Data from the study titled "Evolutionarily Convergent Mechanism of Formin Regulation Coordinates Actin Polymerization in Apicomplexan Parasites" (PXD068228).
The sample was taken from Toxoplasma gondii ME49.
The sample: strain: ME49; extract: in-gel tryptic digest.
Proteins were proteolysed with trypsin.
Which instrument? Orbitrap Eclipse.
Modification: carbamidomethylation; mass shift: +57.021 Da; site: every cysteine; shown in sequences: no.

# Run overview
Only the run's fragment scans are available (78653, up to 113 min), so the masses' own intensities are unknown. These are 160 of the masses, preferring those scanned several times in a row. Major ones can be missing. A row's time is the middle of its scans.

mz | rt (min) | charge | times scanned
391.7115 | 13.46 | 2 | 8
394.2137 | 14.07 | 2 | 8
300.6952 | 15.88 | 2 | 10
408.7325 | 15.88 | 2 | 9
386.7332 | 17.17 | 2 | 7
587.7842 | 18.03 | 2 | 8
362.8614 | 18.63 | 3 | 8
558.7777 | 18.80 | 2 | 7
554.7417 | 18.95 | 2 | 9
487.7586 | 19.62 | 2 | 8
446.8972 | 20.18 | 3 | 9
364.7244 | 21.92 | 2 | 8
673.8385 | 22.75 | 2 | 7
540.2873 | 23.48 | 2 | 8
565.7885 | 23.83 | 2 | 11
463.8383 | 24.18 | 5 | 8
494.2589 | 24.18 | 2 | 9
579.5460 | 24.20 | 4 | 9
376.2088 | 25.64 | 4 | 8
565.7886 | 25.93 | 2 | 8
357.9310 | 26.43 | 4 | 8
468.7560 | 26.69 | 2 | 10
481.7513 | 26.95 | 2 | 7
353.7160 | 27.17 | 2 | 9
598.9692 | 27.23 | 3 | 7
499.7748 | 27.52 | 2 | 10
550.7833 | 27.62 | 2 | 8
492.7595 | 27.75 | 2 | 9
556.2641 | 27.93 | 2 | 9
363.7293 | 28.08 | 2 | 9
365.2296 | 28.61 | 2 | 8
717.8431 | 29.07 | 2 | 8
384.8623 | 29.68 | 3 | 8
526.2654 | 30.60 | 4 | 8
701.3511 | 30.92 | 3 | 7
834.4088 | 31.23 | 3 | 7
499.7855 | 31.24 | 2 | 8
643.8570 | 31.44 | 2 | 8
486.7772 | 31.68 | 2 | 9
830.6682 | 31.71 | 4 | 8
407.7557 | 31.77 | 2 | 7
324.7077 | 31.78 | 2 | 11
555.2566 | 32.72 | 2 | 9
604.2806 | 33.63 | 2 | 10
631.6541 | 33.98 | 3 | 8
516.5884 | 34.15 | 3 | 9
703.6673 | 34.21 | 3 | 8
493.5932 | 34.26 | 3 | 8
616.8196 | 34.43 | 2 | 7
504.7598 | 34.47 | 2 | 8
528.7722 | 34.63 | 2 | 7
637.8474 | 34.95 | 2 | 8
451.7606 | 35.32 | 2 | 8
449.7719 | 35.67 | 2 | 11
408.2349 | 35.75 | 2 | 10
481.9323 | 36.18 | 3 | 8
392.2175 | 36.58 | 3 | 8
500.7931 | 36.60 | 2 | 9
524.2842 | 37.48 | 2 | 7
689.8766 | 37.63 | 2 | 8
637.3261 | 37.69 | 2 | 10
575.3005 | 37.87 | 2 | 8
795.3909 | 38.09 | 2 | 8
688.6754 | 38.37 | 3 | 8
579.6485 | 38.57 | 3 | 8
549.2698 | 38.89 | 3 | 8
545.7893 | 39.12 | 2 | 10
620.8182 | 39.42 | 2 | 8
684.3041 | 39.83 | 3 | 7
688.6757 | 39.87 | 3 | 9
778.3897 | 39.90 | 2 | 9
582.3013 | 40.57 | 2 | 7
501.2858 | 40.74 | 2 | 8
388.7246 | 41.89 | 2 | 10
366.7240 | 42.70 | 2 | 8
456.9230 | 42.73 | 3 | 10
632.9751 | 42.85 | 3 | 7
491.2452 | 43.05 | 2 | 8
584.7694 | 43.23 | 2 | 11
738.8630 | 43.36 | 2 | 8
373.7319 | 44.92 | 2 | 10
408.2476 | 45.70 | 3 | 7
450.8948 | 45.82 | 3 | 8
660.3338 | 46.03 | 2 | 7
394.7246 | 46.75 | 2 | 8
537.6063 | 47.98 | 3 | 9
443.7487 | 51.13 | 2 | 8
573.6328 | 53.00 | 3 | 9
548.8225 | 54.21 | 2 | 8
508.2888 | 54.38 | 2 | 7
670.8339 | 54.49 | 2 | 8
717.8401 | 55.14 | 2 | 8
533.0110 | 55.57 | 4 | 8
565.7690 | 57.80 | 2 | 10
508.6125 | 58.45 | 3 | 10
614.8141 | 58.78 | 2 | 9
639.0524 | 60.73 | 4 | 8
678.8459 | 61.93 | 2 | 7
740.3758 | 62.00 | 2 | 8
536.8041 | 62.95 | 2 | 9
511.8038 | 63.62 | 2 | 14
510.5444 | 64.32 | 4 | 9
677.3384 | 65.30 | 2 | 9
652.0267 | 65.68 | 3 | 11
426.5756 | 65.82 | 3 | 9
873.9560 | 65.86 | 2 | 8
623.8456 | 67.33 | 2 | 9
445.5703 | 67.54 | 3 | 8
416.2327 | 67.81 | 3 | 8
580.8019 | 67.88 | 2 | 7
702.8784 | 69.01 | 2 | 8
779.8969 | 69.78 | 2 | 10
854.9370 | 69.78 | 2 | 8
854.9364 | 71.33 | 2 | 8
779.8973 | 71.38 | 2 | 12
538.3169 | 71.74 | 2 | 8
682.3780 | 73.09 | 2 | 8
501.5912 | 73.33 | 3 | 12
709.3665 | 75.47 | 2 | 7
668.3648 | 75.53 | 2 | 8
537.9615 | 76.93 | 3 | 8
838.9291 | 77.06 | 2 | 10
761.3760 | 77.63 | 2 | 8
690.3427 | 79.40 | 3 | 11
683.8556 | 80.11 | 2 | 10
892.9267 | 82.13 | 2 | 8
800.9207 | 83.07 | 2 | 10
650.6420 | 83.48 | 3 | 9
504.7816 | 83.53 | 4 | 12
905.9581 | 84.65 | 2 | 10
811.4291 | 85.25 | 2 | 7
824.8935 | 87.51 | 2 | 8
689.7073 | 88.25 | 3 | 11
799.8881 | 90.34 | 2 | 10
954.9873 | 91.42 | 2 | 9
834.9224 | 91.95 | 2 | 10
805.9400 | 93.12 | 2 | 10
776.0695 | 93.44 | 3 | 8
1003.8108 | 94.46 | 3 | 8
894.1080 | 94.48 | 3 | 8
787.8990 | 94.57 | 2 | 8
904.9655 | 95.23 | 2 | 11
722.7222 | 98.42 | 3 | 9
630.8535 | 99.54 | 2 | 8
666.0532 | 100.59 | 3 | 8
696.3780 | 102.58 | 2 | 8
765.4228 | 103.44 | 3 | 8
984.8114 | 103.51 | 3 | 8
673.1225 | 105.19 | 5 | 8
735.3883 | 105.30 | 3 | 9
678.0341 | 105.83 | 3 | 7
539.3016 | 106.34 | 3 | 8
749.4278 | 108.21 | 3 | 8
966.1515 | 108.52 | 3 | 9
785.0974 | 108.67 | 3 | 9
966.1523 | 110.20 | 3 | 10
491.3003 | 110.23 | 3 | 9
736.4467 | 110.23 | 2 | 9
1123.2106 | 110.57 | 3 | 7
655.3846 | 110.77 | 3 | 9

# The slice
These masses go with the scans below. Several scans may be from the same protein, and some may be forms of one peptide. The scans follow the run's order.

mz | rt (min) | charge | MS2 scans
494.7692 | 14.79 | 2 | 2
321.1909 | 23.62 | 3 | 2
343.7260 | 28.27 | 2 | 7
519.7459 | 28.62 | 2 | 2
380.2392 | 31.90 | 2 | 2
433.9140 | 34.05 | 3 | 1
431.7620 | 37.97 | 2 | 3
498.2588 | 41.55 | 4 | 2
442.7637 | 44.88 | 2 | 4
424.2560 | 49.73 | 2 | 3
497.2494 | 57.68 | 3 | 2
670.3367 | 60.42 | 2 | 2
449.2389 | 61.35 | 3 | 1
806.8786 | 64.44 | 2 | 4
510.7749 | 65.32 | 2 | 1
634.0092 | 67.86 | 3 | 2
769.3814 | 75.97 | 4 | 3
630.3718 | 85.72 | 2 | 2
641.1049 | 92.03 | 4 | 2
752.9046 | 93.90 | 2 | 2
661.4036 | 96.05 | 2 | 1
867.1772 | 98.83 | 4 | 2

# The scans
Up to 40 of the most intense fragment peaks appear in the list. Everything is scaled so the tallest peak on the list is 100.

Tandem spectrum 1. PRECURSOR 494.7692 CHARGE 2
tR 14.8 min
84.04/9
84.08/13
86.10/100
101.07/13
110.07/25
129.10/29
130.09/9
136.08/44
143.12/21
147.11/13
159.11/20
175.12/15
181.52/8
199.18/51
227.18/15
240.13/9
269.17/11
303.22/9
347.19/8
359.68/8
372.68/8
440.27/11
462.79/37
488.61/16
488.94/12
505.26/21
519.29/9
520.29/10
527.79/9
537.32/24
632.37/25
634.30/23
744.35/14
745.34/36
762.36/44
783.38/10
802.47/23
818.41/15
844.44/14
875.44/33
Explained peaks:
84.04 Imm-E-18
84.08 Imm-K-17
86.10 Imm-L/I
101.07 Imm-Q
129.10 y1-18
130.09 y1-17
147.11 y1
199.18 a2
227.18 b2
347.19 y3
372.68 y7-18(2+)
505.26 y5
634.30 y6
744.35 y7-18
745.34 y7-17
762.36 y7
875.44 y8
Putative peptide: ILQEGTAEK 0.99

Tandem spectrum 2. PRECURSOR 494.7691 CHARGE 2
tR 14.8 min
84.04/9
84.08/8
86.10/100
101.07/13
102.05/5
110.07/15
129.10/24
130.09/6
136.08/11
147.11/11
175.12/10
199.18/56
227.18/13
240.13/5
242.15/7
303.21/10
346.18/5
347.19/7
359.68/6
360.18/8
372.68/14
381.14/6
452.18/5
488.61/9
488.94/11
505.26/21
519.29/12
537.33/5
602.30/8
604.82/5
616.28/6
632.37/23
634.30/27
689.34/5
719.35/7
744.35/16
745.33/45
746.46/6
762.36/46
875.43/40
Same precursor as scan 1 and at about the same time. Recurring here: that scan's b2, y1, y3, y5, y6, y7 and y8.
Explained peaks:
84.04 Imm-E-18
84.08 Imm-K-17
86.10 Imm-L/I
101.07 Imm-Q
102.05 Imm-E
129.10 y1-18
130.09 y1-17
147.11 y1
199.18 a2
227.18 b2
242.15 int. LQ
347.19 y3
372.68 y7-18(2+)
505.26 y5
634.30 y6
744.35 y7-18
745.33 y7-17
762.36 y7
875.43 y8
Putative peptide: ILQEGTAEK 0.99

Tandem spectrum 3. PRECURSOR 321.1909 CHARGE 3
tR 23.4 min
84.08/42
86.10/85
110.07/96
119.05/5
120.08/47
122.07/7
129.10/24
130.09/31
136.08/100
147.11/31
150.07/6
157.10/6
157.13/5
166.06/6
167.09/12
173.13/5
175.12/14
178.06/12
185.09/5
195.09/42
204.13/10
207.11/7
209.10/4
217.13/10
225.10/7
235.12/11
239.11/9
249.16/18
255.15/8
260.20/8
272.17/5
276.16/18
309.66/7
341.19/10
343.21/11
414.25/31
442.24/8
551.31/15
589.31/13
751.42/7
Explained peaks:
86.10 Imm-L/I
110.07 Imm-H
175.12 y1
255.15 y2-17
272.17 y2
276.16 y5(2+)
343.21 y3
414.25 y4
551.31 y5
751.42 y7
Putative peptide: LPSLHAAPR 0.99

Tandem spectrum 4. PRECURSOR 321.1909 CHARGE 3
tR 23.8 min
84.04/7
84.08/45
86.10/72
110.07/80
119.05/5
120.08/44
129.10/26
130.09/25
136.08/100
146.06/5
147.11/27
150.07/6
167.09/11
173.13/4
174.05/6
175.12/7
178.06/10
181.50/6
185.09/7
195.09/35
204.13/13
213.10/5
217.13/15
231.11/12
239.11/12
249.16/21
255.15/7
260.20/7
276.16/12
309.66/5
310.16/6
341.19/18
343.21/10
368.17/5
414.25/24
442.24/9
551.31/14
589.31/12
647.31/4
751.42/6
The same precursor as scan 3 and at about the same time. Shared peaks include that scan's y1, y3, y4, y5, y5(2+) and y7.
Explained peaks:
86.10 Imm-L/I
110.07 Imm-H
175.12 y1
255.15 y2-17
276.16 y5(2+)
343.21 y3
414.25 y4
551.31 y5
751.42 y7
Putative peptide: LPSLHAAPR 0.99

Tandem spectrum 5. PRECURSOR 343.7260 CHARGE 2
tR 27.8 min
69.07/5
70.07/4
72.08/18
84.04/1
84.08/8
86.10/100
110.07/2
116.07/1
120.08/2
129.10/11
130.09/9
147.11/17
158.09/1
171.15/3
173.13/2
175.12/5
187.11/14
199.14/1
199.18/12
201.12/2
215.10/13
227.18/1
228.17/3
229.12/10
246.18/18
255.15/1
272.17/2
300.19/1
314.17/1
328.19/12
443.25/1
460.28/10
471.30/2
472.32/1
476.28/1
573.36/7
Explained peaks: -
Putative peptide: no peptide assigned

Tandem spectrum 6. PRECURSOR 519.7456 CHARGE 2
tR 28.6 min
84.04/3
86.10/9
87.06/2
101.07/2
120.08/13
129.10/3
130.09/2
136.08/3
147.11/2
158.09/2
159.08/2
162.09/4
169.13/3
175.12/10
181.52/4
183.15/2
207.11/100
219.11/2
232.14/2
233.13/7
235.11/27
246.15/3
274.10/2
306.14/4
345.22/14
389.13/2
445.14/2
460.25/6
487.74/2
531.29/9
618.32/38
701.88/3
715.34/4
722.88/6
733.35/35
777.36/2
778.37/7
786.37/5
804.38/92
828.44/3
Explained peaks:
120.08 Imm-F
158.09 y1-17
159.08 int. SA
175.12 y1
207.11 a2
219.11 int. FA
235.11 b2
246.15 y2
274.10 int. ADS
306.14 b3
345.22 y3
389.13 int. DSAD
460.25 y4
531.29 y5
618.32 y6
715.34 y7-18
733.35 y7
786.37 y8-18
804.38 y8
Putative peptide: SFADSADVAR 0.99

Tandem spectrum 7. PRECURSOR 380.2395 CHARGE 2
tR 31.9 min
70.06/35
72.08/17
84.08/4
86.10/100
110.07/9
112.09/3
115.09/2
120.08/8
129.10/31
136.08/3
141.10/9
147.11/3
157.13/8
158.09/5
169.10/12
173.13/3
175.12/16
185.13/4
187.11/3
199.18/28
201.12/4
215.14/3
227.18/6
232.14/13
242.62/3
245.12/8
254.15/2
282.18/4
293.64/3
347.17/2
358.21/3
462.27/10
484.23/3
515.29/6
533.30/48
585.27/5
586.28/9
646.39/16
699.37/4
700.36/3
Explained peaks:
86.10 Imm-L/I
112.09 Imm-R-17
157.13 int. LA-28
158.09 y1-17
173.13 int. SL-28
175.12 y1
185.13 int. LA
199.18 a2
201.12 int. SL
227.18 b2
245.12 y2-17
358.21 y3-17
462.27 y4
515.29 y5-18
533.30 y5
646.39 y6
Putative peptide: LLASLSR 0.98
Likely co-fragmented peptide: GVPALITHDGR, 3+, precursor 379.21. Ions: y2 232.14, b3 254.15, y3 347.17, y4 484.23, y5 585.27

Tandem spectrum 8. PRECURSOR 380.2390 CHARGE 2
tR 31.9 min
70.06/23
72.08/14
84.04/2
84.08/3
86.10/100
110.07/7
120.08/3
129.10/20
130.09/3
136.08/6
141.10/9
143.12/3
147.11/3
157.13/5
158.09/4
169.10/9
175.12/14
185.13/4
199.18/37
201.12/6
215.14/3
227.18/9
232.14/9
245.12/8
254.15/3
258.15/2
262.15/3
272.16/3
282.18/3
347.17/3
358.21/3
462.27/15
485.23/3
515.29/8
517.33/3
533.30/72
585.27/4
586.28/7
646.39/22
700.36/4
The same precursor as scan 7 and at about the same time. The peaks in common include that scan's b2, y1, y4, y5 and y6.
Explained peaks:
86.10 Imm-L/I
157.13 int. LA-28
158.09 y1-17
175.12 y1
185.13 int. LA
199.18 a2
201.12 int. SL
227.18 b2
245.12 y2-17
254.15 int. LAS-18
262.15 y2
272.16 int. LAS
358.21 y3-17
462.27 y4
515.29 y5-18
533.30 y5
646.39 y6
Putative peptide: LLASLSR 0.99

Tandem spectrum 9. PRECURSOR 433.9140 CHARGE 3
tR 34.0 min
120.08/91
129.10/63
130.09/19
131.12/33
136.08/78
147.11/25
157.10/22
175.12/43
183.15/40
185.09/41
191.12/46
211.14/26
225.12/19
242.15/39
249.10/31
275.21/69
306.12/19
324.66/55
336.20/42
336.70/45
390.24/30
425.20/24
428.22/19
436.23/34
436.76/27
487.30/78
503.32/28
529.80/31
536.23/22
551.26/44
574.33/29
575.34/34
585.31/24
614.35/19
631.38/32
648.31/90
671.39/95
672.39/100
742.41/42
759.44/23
Explained peaks:
129.10 y1-18
130.09 y1-17
147.11 y1
225.12 b2-17
242.15 b2
275.21 y2
390.24 y3
428.22 b4
436.76 y7(2+)
503.32 y4
529.80 y9(2+)
585.31 y10-17(2+)
614.35 y5-17
631.38 y5
742.41 y6-17
759.44 y6
Putative peptide: LQADLQQLDKK 0.99

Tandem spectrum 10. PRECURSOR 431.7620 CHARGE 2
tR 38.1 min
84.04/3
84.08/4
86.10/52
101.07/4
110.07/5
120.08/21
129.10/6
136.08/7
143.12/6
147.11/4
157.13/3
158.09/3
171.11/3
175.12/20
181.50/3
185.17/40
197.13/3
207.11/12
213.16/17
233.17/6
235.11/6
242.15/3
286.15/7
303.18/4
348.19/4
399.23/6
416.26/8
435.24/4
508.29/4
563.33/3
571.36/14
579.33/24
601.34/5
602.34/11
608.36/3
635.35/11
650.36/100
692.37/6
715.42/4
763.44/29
Explained peaks:
84.04 Imm-Q-17
86.10 Imm-L/I
101.07 Imm-Q
136.08 Imm-Y
158.09 y1-17
175.12 y1
185.17 a2
207.11 int. AY-28
213.16 b2
235.11 int. AY
242.15 int. LQ
286.15 y2-17
303.18 y2
348.19 int. LAY
399.23 y3-17
416.26 y3
579.33 y4
650.36 y5
Putative peptide: VLAYLQR 0.99

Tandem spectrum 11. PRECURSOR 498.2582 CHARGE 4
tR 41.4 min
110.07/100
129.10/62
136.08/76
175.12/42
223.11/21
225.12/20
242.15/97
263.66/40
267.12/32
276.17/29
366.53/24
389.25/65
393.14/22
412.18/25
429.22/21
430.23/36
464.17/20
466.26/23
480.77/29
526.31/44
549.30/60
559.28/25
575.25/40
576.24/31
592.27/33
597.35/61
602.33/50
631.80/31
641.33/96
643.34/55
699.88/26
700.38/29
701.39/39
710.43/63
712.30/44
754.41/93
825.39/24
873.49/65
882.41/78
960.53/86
Explained peaks:
110.07 Imm-H
136.08 Imm-Y
175.12 y1
263.66 y4(2+)
276.17 y2
366.53 y9(3+)
389.25 y3
393.14 int. DNY
412.18 b4-17
429.22 b4
480.77 y8(2+)
526.31 y4
549.30 y9(2+)
559.28 y14(3+)
575.25 b5-17
592.27 b5
597.35 y5
631.80 b11-18(2+)
643.34 y11(2+)
699.88 y12(2+)
700.38 y12(2+)+i
710.43 y6
873.49 y7
960.53 y8
Putative peptide: KADNYISTHSYIAHLTR 0.99

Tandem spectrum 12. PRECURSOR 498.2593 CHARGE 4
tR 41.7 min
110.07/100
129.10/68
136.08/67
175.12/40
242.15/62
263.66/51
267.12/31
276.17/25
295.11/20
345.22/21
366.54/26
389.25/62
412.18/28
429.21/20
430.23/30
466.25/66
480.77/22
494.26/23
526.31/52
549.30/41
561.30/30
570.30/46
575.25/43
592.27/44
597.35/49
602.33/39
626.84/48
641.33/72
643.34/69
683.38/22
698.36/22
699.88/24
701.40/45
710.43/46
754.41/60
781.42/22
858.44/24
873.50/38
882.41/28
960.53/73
The same precursor as scan 11 and at about the same time. Shared peaks include that scan's y6, y7, y8, y8(2+), y9(2+), y9(3+), y11(2+) and y12(2+).
Explained peaks:
110.07 Imm-H
136.08 Imm-Y
175.12 y1
263.66 y4(2+)
276.17 y2
366.54 y9(3+)
389.25 y3
412.18 b4-17
429.21 b4
480.77 y8(2+)
526.31 y4
549.30 y9(2+)
575.25 b5-17
592.27 b5
597.35 y5
643.34 y11(2+)
699.88 y12(2+)
710.43 y6
781.42 y13(2+)
873.50 y7
960.53 y8
Putative peptide: KADNYISTHSYIAHLTR 0.99

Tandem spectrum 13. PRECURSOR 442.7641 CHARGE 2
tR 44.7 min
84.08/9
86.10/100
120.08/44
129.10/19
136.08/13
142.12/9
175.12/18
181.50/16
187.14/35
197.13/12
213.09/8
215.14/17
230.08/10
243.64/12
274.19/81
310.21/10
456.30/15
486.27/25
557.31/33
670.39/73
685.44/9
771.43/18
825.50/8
Explained peaks:
86.10 Imm-L/I
175.12 y1
187.14 a2
197.13 b2-18
213.09 int. PD
215.14 b2
243.64 y4(2+)
274.19 y2
310.21 b3-18
486.27 y4
557.31 y5
670.39 y6
771.43 y7
Putative peptide: LTLAPDVR 0.99

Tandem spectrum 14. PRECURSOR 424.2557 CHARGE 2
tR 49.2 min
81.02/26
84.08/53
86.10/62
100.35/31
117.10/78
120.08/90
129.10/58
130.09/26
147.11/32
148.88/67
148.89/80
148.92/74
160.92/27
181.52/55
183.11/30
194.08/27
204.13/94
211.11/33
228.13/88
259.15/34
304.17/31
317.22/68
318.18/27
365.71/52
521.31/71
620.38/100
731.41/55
Explained peaks:
84.08 Imm-K-17
86.10 Imm-L/I
120.08 Imm-F
129.10 y1-18
130.09 y1-17
147.11 y1
204.13 y2
211.11 b2-17
228.13 b2
304.17 int. VGF
317.22 y3
318.18 int. GFL
521.31 y5
620.38 y6
731.41 y7-17
Putative peptide: VQVGFLGK 0.99

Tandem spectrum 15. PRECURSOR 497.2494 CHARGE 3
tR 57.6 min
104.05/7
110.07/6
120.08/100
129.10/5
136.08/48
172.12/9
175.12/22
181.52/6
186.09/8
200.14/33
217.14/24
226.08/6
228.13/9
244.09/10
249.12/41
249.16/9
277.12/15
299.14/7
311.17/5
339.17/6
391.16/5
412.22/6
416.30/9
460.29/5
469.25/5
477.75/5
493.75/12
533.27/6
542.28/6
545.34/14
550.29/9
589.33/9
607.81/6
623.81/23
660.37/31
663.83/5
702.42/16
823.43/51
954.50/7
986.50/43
Explained peaks:
120.08 Imm-F
136.08 Imm-Y
175.12 y1
200.14 y3-17(2+)
226.08 int. EN-18
228.13 int. NL
244.09 int. EN
249.12 a2
277.12 b2
412.22 y6(2+)
416.30 y3
493.75 y7(2+)
545.34 y4
550.29 y8(2+)
660.37 y5
823.43 y6
986.50 y7
Putative peptide: FENLYYDELKR 0.99

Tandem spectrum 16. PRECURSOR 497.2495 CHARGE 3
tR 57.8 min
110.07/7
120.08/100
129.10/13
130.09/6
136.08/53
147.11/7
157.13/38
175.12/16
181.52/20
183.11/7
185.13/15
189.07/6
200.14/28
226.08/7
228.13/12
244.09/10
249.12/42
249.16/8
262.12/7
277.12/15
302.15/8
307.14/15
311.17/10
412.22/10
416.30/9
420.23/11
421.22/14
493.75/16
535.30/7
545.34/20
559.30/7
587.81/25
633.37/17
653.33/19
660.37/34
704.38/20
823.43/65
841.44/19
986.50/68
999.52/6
Same precursor as scan 15 and at about the same time. Recurring here: that scan's y1, y3, y4, y5, y6, y6(2+), y7 and y7(2+).
Explained peaks:
120.08 Imm-F
136.08 Imm-Y
175.12 y1
200.14 y3-17(2+)
226.08 int. EN-18
228.13 int. NL
244.09 int. EN
249.12 a2
277.12 b2
412.22 y6(2+)
416.30 y3
493.75 y7(2+)
545.34 y4
660.37 y5
823.43 y6
986.50 y7
Putative peptide: FENLYYDELKR 0.99

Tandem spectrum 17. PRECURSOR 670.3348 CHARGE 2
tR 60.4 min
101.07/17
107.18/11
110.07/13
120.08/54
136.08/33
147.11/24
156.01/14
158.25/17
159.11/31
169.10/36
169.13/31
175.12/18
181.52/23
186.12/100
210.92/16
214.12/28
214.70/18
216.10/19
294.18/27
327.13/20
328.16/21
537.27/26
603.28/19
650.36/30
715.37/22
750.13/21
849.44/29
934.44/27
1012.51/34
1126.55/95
Explained peaks:
101.07 Imm-Q
120.08 Imm-F
136.08 Imm-Y
147.11 y1
186.12 a2
214.12 b2
294.18 y2
328.16 b3
537.27 y4
650.36 y5
849.44 y7
1012.51 y8
1126.55 y9
Putative peptide: NVNYQALQDFK 0.99

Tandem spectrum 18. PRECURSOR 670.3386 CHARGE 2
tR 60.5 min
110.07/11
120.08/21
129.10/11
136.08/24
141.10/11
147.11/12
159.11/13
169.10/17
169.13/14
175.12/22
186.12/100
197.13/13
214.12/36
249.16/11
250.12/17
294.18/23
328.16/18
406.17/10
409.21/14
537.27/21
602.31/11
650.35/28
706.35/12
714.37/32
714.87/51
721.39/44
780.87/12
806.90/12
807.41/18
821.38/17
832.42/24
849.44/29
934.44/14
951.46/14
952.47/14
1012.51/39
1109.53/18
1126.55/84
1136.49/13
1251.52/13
Same precursor as scan 17 and at about the same time. Recurring here: that scan's b3, y1, y2, y4, y5, y7, y8 and y9.
Explained peaks:
120.08 Imm-F
129.10 y1-18
136.08 Imm-Y
147.11 y1
186.12 a2
214.12 b2
294.18 y2
328.16 b3
406.17 int. NYQ
409.21 y3
537.27 y4
650.35 y5
721.39 y6
832.42 y7-17
849.44 y7
1012.51 y8
1109.53 y9-17
1126.55 y9
Putative peptide: NVNYQALQDFK 0.99

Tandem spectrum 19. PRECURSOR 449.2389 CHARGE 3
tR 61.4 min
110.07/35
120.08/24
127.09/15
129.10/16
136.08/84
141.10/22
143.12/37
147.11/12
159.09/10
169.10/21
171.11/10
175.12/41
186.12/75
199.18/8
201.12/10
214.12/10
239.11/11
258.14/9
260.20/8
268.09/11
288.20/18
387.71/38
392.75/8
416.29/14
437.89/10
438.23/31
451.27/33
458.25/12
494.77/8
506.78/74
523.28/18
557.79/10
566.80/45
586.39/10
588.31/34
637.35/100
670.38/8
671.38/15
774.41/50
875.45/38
Explained peaks:
110.07 Imm-H
136.08 Imm-Y
143.12 int. GL-28
159.09 Imm-W
171.11 int. GL
175.12 y1
186.12 a2
214.12 b2
239.11 int. TH
258.14 int. SGL
288.20 y2
387.71 y5(2+)
438.23 y6(2+)
451.27 y3
494.77 y7(2+)
523.28 y8(2+)
557.79 y9-18(2+)
566.80 y9(2+)
637.35 y4
774.41 y5
875.45 y6
Putative peptide: NVSGLTHWYLR 0.99

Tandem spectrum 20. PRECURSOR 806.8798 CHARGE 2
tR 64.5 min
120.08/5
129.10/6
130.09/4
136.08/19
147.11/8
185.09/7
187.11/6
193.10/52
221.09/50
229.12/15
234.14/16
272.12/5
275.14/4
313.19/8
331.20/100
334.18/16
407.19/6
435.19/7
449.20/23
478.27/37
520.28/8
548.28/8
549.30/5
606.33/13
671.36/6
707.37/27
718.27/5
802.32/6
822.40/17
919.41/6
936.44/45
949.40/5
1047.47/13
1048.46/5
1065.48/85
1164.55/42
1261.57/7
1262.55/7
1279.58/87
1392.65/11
Explained peaks:
120.08 Imm-F
129.10 y1-18
130.09 y1-17
136.08 Imm-Y
147.11 y1
185.09 int. PS
193.10 a2
221.09 b2
229.12 int. ID
234.14 y2
313.19 y3-18
331.20 y3
334.18 b3
449.20 b4
478.27 y4
520.28 a5
548.28 b5
549.30 y5
606.33 y6
707.37 y7
822.40 y8
919.41 y9-17
936.44 y9
1047.47 y10-18
1048.46 y10-17
1065.48 y10
1164.55 y11
1261.57 y12-18
1262.55 y12-17
1279.58 y12
1392.65 y13
Putative peptide: GYIDVENDTGAFPSK 0.99

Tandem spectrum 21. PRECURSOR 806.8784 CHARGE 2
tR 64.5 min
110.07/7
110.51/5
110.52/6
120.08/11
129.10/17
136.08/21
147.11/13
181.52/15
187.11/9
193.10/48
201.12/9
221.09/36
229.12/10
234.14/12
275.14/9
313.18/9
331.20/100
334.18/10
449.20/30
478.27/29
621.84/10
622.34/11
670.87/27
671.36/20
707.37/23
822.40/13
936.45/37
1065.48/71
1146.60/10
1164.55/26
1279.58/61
The same precursor as scan 20 and at about the same time. Recurring here: scan 20's y3, y4, y7, y8, y9, y10, y11 and y12.
Explained peaks:
120.08 Imm-F
129.10 y1-18
136.08 Imm-Y
147.11 y1
193.10 a2
201.12 int. ID-28
221.09 b2
229.12 int. ID
234.14 y2
313.18 y3-18
331.20 y3
334.18 b3
449.20 b4
478.27 y4
707.37 y7
822.40 y8
936.45 y9
1065.48 y10
1164.55 y11
1279.58 y12
Putative peptide: GYIDVENDTGAFPSK 0.99

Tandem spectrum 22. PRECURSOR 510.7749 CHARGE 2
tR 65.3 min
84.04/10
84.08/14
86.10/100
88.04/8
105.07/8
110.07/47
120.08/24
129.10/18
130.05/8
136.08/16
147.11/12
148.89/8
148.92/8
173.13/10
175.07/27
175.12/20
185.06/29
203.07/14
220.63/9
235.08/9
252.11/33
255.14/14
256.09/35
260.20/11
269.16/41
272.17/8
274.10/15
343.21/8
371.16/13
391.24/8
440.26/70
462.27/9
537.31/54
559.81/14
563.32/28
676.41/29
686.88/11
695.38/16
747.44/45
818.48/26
Explained peaks:
84.08 Imm-K-17
86.10 Imm-L/I
88.04 a1
129.10 y1-18
147.11 y1
175.07 a2
185.06 b2-18
203.07 b2
256.09 b3-18
260.20 y2
274.10 b3
391.24 y3
462.27 y4
563.32 y5
676.41 y6
747.44 y7
818.48 y8
Putative peptide: DSAALTAMLK 0.99

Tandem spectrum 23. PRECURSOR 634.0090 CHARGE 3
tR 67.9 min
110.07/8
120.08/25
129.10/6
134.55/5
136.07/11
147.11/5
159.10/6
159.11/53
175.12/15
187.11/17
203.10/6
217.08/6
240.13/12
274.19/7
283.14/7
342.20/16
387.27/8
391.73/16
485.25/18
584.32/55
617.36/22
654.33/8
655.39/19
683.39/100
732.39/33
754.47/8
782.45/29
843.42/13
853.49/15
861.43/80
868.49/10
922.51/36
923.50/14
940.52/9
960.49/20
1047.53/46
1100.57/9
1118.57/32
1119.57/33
Explained peaks:
159.11 int. SV-28
175.12 y1
187.11 int. SV
217.08 int. DT
274.19 y2
342.20 b7(2+)
387.27 y3
391.73 b8(2+)
485.25 b5
584.32 b6
617.36 y5
655.39 a7
683.39 b7
732.39 y6
782.45 b8
843.42 y7-18
853.49 b9
861.43 y7
922.51 b10-18
923.50 b10-17
940.52 b10
960.49 y8
1047.53 y9
1100.57 y10-18
1118.57 y10
1119.57 y10+i
Putative peptide: RAGAEVVVASVEDTEIVR 0.99

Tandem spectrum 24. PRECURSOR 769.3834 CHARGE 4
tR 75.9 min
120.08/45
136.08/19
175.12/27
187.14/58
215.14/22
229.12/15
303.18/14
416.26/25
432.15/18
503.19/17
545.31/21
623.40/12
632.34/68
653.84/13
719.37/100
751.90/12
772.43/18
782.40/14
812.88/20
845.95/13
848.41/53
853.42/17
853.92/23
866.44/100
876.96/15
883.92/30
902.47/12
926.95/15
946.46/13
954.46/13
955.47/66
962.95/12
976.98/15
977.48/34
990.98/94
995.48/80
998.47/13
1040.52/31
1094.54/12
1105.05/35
Explained peaks:
120.08 Imm-F
175.12 y1
187.14 a2
215.14 b2
229.12 int. VE
303.18 y2
416.26 y3
545.31 y4
632.34 y5
719.37 y6
853.42 b16(2+)
853.92 b16(2+)+i
866.44 y7
946.46 b18-18(2+)
955.47 b18(2+)
977.48 y8-18
990.98 b19(2+)
995.48 y8
1040.52 b20(2+)
1094.54 y9
1105.05 b21(2+)
Putative peptide: TIAPTTHEATFQHGVNFGAVEFSSEIQR 0.90

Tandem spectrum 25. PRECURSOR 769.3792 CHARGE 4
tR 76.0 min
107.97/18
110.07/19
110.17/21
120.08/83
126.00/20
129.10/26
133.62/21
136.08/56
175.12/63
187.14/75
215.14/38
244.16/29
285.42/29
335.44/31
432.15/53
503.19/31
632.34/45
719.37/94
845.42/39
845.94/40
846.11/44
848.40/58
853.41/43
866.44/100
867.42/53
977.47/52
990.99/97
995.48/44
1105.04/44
Same precursor as scan 24 and at about the same time. The peaks in common include scan 24's b16(2+), b19(2+), b21(2+), y1, y5, y6, y7 and y8.
Explained peaks:
110.07 Imm-H
120.08 Imm-F
175.12 y1
187.14 a2
215.14 b2
632.34 y5
719.37 y6
853.41 b16(2+)
866.44 y7
977.47 y8-18
990.99 b19(2+)
995.48 y8
1105.04 b21(2+)
Putative peptide: TIAPTTHEATFQHGVNFGAVEFSSEIQR 0.90

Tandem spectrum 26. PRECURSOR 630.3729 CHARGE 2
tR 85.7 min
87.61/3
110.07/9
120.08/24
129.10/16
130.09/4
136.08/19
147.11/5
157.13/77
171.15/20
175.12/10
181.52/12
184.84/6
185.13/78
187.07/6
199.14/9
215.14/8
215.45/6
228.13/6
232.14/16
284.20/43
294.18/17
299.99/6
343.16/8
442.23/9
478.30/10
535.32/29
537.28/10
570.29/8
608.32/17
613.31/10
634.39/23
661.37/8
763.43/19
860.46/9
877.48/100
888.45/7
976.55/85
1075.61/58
Explained peaks:
120.08 Imm-F
129.10 y1-18
130.09 y1-17
147.11 y1
157.13 a2
171.15 int. VV-28
185.13 b2
199.14 int. VV
228.13 int. VGA
284.20 b3
294.18 y2
343.16 int. VNE
442.23 int. VVNE
478.30 y4
535.32 y5
634.39 y6
763.43 y7
860.46 y8-17
877.48 y8
976.55 y9
1075.61 y10
Putative peptide: AIVVNEVGALFK 0.99

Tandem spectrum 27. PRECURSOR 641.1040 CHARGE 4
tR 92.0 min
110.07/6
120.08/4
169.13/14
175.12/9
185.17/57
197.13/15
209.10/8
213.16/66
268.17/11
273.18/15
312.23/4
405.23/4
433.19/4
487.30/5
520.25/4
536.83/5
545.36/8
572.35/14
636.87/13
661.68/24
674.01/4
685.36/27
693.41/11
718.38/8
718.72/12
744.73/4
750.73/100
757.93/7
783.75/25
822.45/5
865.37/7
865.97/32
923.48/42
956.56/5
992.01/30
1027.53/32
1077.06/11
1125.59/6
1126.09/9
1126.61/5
Explained peaks:
110.07 Imm-H
169.13 int. VP-28
175.12 y1
185.17 a2
197.13 int. VP
209.10 int. AH
213.16 b2
268.17 int. PVA
273.18 y4(2+)
312.23 b3
405.23 int. PVAH
487.30 y8(2+)
520.25 int. PVAHD
536.83 y9(2+)
545.36 y4
572.35 y10(2+)
636.87 y11(2+)
661.68 y17(3+)
685.36 y18(3+)
693.41 y12(2+)
718.38 y19(3+)
718.72 y19(3+)+i
750.73 y20(3+)
757.93 y13(2+)
783.75 y21(3+)
822.45 y14(2+)
865.97 y15(2+)
923.48 y16(2+)
956.56 y8-17
992.01 y17(2+)
1027.53 y18(2+)
1077.06 y19(2+)
1125.59 y20(2+)
1126.09 y20(2+)+i
Putative peptide: VLVPVAHDSEEIEAVSIIDTLRR 0.99

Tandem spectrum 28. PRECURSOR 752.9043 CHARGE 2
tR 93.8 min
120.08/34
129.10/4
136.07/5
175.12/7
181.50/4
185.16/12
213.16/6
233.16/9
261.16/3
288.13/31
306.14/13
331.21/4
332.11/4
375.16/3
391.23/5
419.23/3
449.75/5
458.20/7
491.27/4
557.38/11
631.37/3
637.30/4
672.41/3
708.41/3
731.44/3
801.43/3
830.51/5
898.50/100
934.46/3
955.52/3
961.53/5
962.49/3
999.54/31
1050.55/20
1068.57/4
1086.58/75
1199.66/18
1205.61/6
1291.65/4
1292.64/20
Explained peaks:
120.08 Imm-F
175.12 y1
233.16 int. FL-28
261.16 int. FL
288.13 b3-18
306.14 b3
331.21 y3
391.23 a4
419.23 b4
449.75 y8(2+)
491.27 y9-18(2+)
557.38 y5
672.41 y6
898.50 y8
999.54 y9
1068.57 y10-18
1086.58 y10
1199.66 y11
Putative peptide: ASFLSTPEDLLGVR 0.99

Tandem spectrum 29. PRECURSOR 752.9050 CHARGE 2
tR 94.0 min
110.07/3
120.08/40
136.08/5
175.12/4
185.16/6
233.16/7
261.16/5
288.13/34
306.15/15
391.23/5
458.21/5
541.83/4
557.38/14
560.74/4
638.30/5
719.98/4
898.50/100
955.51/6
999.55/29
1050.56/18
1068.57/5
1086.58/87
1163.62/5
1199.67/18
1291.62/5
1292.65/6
The same precursor as scan 28 and at about the same time. The peaks in common include that scan's b3, y1, y5, y8, y9, y10 and y11.
Explained peaks:
120.08 Imm-F
175.12 y1
233.16 int. FL-28
261.16 int. FL
288.13 b3-18
306.15 b3
557.38 y5
898.50 y8
999.55 y9
1068.57 y10-18
1086.58 y10
1199.67 y11
Putative peptide: ASFLSTPEDLLGVR 0.90

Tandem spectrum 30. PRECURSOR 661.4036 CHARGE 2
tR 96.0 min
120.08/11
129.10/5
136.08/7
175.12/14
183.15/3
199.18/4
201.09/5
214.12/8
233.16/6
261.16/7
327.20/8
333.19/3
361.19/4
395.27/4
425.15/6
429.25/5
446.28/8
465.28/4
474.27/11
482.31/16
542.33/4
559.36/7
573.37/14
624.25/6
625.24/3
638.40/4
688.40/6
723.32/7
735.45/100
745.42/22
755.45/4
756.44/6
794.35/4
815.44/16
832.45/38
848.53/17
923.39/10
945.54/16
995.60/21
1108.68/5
Explained peaks:
120.08 Imm-F
175.12 y1
214.12 b3
233.16 int. LF-28
261.16 int. LF
327.20 b4
446.28 a5
465.28 y4-17
474.27 b5
482.31 y4
638.40 y6
735.45 y7
848.53 y8
995.60 y9
1108.68 y10
Putative peptide: GGVLFLPGVPPIR 0.99
Likely co-fragmented peptide: NYM(ox)AQVAEILSGDSVVLR, 3+, precursor 661.01. Ions: b3 425.15, y5 573.37, b5 624.25, y6 688.40, y7 745.42, b7 794.35, y8 832.45, b8 923.39, y9 945.54

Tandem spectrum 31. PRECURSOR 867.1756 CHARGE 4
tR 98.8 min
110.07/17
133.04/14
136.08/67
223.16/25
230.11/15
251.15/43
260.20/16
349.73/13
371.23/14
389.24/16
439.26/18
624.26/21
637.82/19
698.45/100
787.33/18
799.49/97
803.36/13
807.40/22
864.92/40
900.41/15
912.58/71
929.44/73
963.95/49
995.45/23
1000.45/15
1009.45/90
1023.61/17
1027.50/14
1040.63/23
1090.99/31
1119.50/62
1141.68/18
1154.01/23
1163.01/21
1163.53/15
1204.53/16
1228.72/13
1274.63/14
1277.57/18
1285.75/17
Explained peaks:
110.07 Imm-H
133.04 Imm-C(cam)
136.08 Imm-Y
223.16 a2
230.11 int. TQ
251.15 b2
260.20 y2
349.73 y6(2+)
371.23 y3-18
389.24 y3
439.26 int. PLVE
624.26 b5
637.82 b10(2+)
698.45 y6
787.33 b6
799.49 y7
807.40 b13(2+)
864.92 b14(2+)
900.41 b7
912.58 y8
929.44 b15(2+)
1000.45 b16-18(2+)
1009.45 b16(2+)
1023.61 y9-17
1040.63 y9
1090.99 b17(2+)
1119.50 b18(2+)
1141.68 y10
1154.01 b19-18(2+)
1163.01 b19(2+)
1204.53 b20-18(2+)
1228.72 y11
1274.63 b10
1277.57 b21(2+)
1285.75 y12
Putative peptide: HLEEDYLAFRPELDECYGSTQLTPLVELK 0.99

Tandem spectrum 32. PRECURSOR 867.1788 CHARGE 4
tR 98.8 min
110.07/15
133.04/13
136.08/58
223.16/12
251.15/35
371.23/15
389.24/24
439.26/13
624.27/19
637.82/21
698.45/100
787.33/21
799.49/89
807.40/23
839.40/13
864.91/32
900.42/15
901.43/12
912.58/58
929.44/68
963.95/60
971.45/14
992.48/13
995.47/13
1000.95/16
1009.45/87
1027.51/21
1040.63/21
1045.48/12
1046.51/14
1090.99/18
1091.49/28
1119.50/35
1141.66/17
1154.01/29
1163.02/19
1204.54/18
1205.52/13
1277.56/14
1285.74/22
The same precursor as scan 31 and at about the same time. The peaks in common include that scan's b19(2+), b21(2+), y3, y6, y7, y8, y9 and y12.
Explained peaks:
110.07 Imm-H
133.04 Imm-C(cam)
136.08 Imm-Y
223.16 a2
251.15 b2
371.23 y3-18
389.24 y3
439.26 int. PLVE
624.27 b5
637.82 b10(2+)
698.45 y6
787.33 b6
799.49 y7
807.40 b13(2+)
864.91 b14(2+)
900.42 b7
912.58 y8
929.44 b15(2+)
971.45 b8
1000.95 b16-17(2+)
1009.45 b16(2+)
1040.63 y9
1090.99 b17(2+)
1091.49 b17(2+)+i
1119.50 b18(2+)
1154.01 b19-18(2+)
1163.02 b19(2+)
1204.54 b20-18(2+)
1277.56 b21(2+)
1285.74 y12
Putative peptide: HLEEDYLAFRPELDECYGSTQLTPLVELK 0.99

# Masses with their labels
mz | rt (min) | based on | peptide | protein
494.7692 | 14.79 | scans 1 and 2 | ILQEGTAEK | Transmembrane protein (A0A7J6K858)
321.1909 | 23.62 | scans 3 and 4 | LPSLHAAPR | Transmembrane protein (A0A7J6K858)
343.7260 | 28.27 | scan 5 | unassigned | -
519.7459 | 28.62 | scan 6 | SFADSADVAR | Transmembrane protein (A0A7J6K858)
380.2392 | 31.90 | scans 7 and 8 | LLASLSR | Transmembrane protein (A0A7J6K858)
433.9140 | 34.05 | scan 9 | LQADLQQLDKK | Transmembrane protein (A0A7J6K858)
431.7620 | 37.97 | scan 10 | VLAYLQR | Transmembrane protein (A0A7J6K858)
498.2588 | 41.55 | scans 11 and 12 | KADNYISTHSYIAHLTR | Transmembrane protein (A0A7J6K858)
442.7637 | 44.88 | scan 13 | LTLAPDVR | Transmembrane protein (A0A7J6K858)
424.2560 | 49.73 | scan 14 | VQVGFLGK | Transmembrane protein (A0A7J6K858)
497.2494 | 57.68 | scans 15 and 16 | FENLYYDELKR | Transmembrane protein (A0A7J6K858)
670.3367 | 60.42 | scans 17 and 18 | NVNYQALQDFK | Transmembrane protein (A0A7J6K858)
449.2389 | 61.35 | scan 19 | NVSGLTHWYLR | Transmembrane protein (A0A7J6K858)
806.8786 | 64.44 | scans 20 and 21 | GYIDVENDTGAFPSK | Transmembrane protein (A0A7J6K858)
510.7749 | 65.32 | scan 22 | DSAALTAMLK | DJ-1 family protein (S8EW18)
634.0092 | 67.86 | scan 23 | RAGAEVVVASVEDTEIVR | DJ-1 family protein (S8EW18)
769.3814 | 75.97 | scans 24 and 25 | TIAPTTHEATFQHGVNFGAVEFSSEIQR | Transmembrane protein (A0A7J6K858)
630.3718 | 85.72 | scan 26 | AIVVNEVGALFK | Transmembrane protein (A0A7J6K858)
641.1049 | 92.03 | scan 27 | VLVPVAHDSEEIEAVSIIDTLRR | DJ-1 family protein (S8EW18)
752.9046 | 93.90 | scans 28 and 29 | ASFLSTPEDLLGVR | Transmembrane protein (A0A7J6K858)
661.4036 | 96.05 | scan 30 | GGVLFLPGVPPIR | Transmembrane protein (A0A7J6K858)
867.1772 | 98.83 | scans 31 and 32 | HLEEDYLAFRPELDECYGSTQLTPLVELK | Transmembrane protein (A0A7J6K858)

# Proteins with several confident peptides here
- Scans 1, 2, 3, 4, 6, 7, 8, 9, 10, 11, 12, 13, 14, 15, 16, 17, 18, 19, 20, 21, 24, 25, 26, 28, 29, 30, 31 and 32: 18 peptides of Transmembrane protein (TGRH88_034170, A0A7J6K858). These scans cover residues 197-213, 231-237, 463-530, 596-610, 693-701, 710-733, 745-752, 890-897, 935-946, 1013-1025, 1100-1119, 1175-1196 and 1356-1362 of its 2584 residues.
- Scans 22, 23 and 27: 3 peptides of DJ-1 family protein (TGME49_214290, S8EW18). These scans cover residues 76-115 and 153-162 of its 256 residues.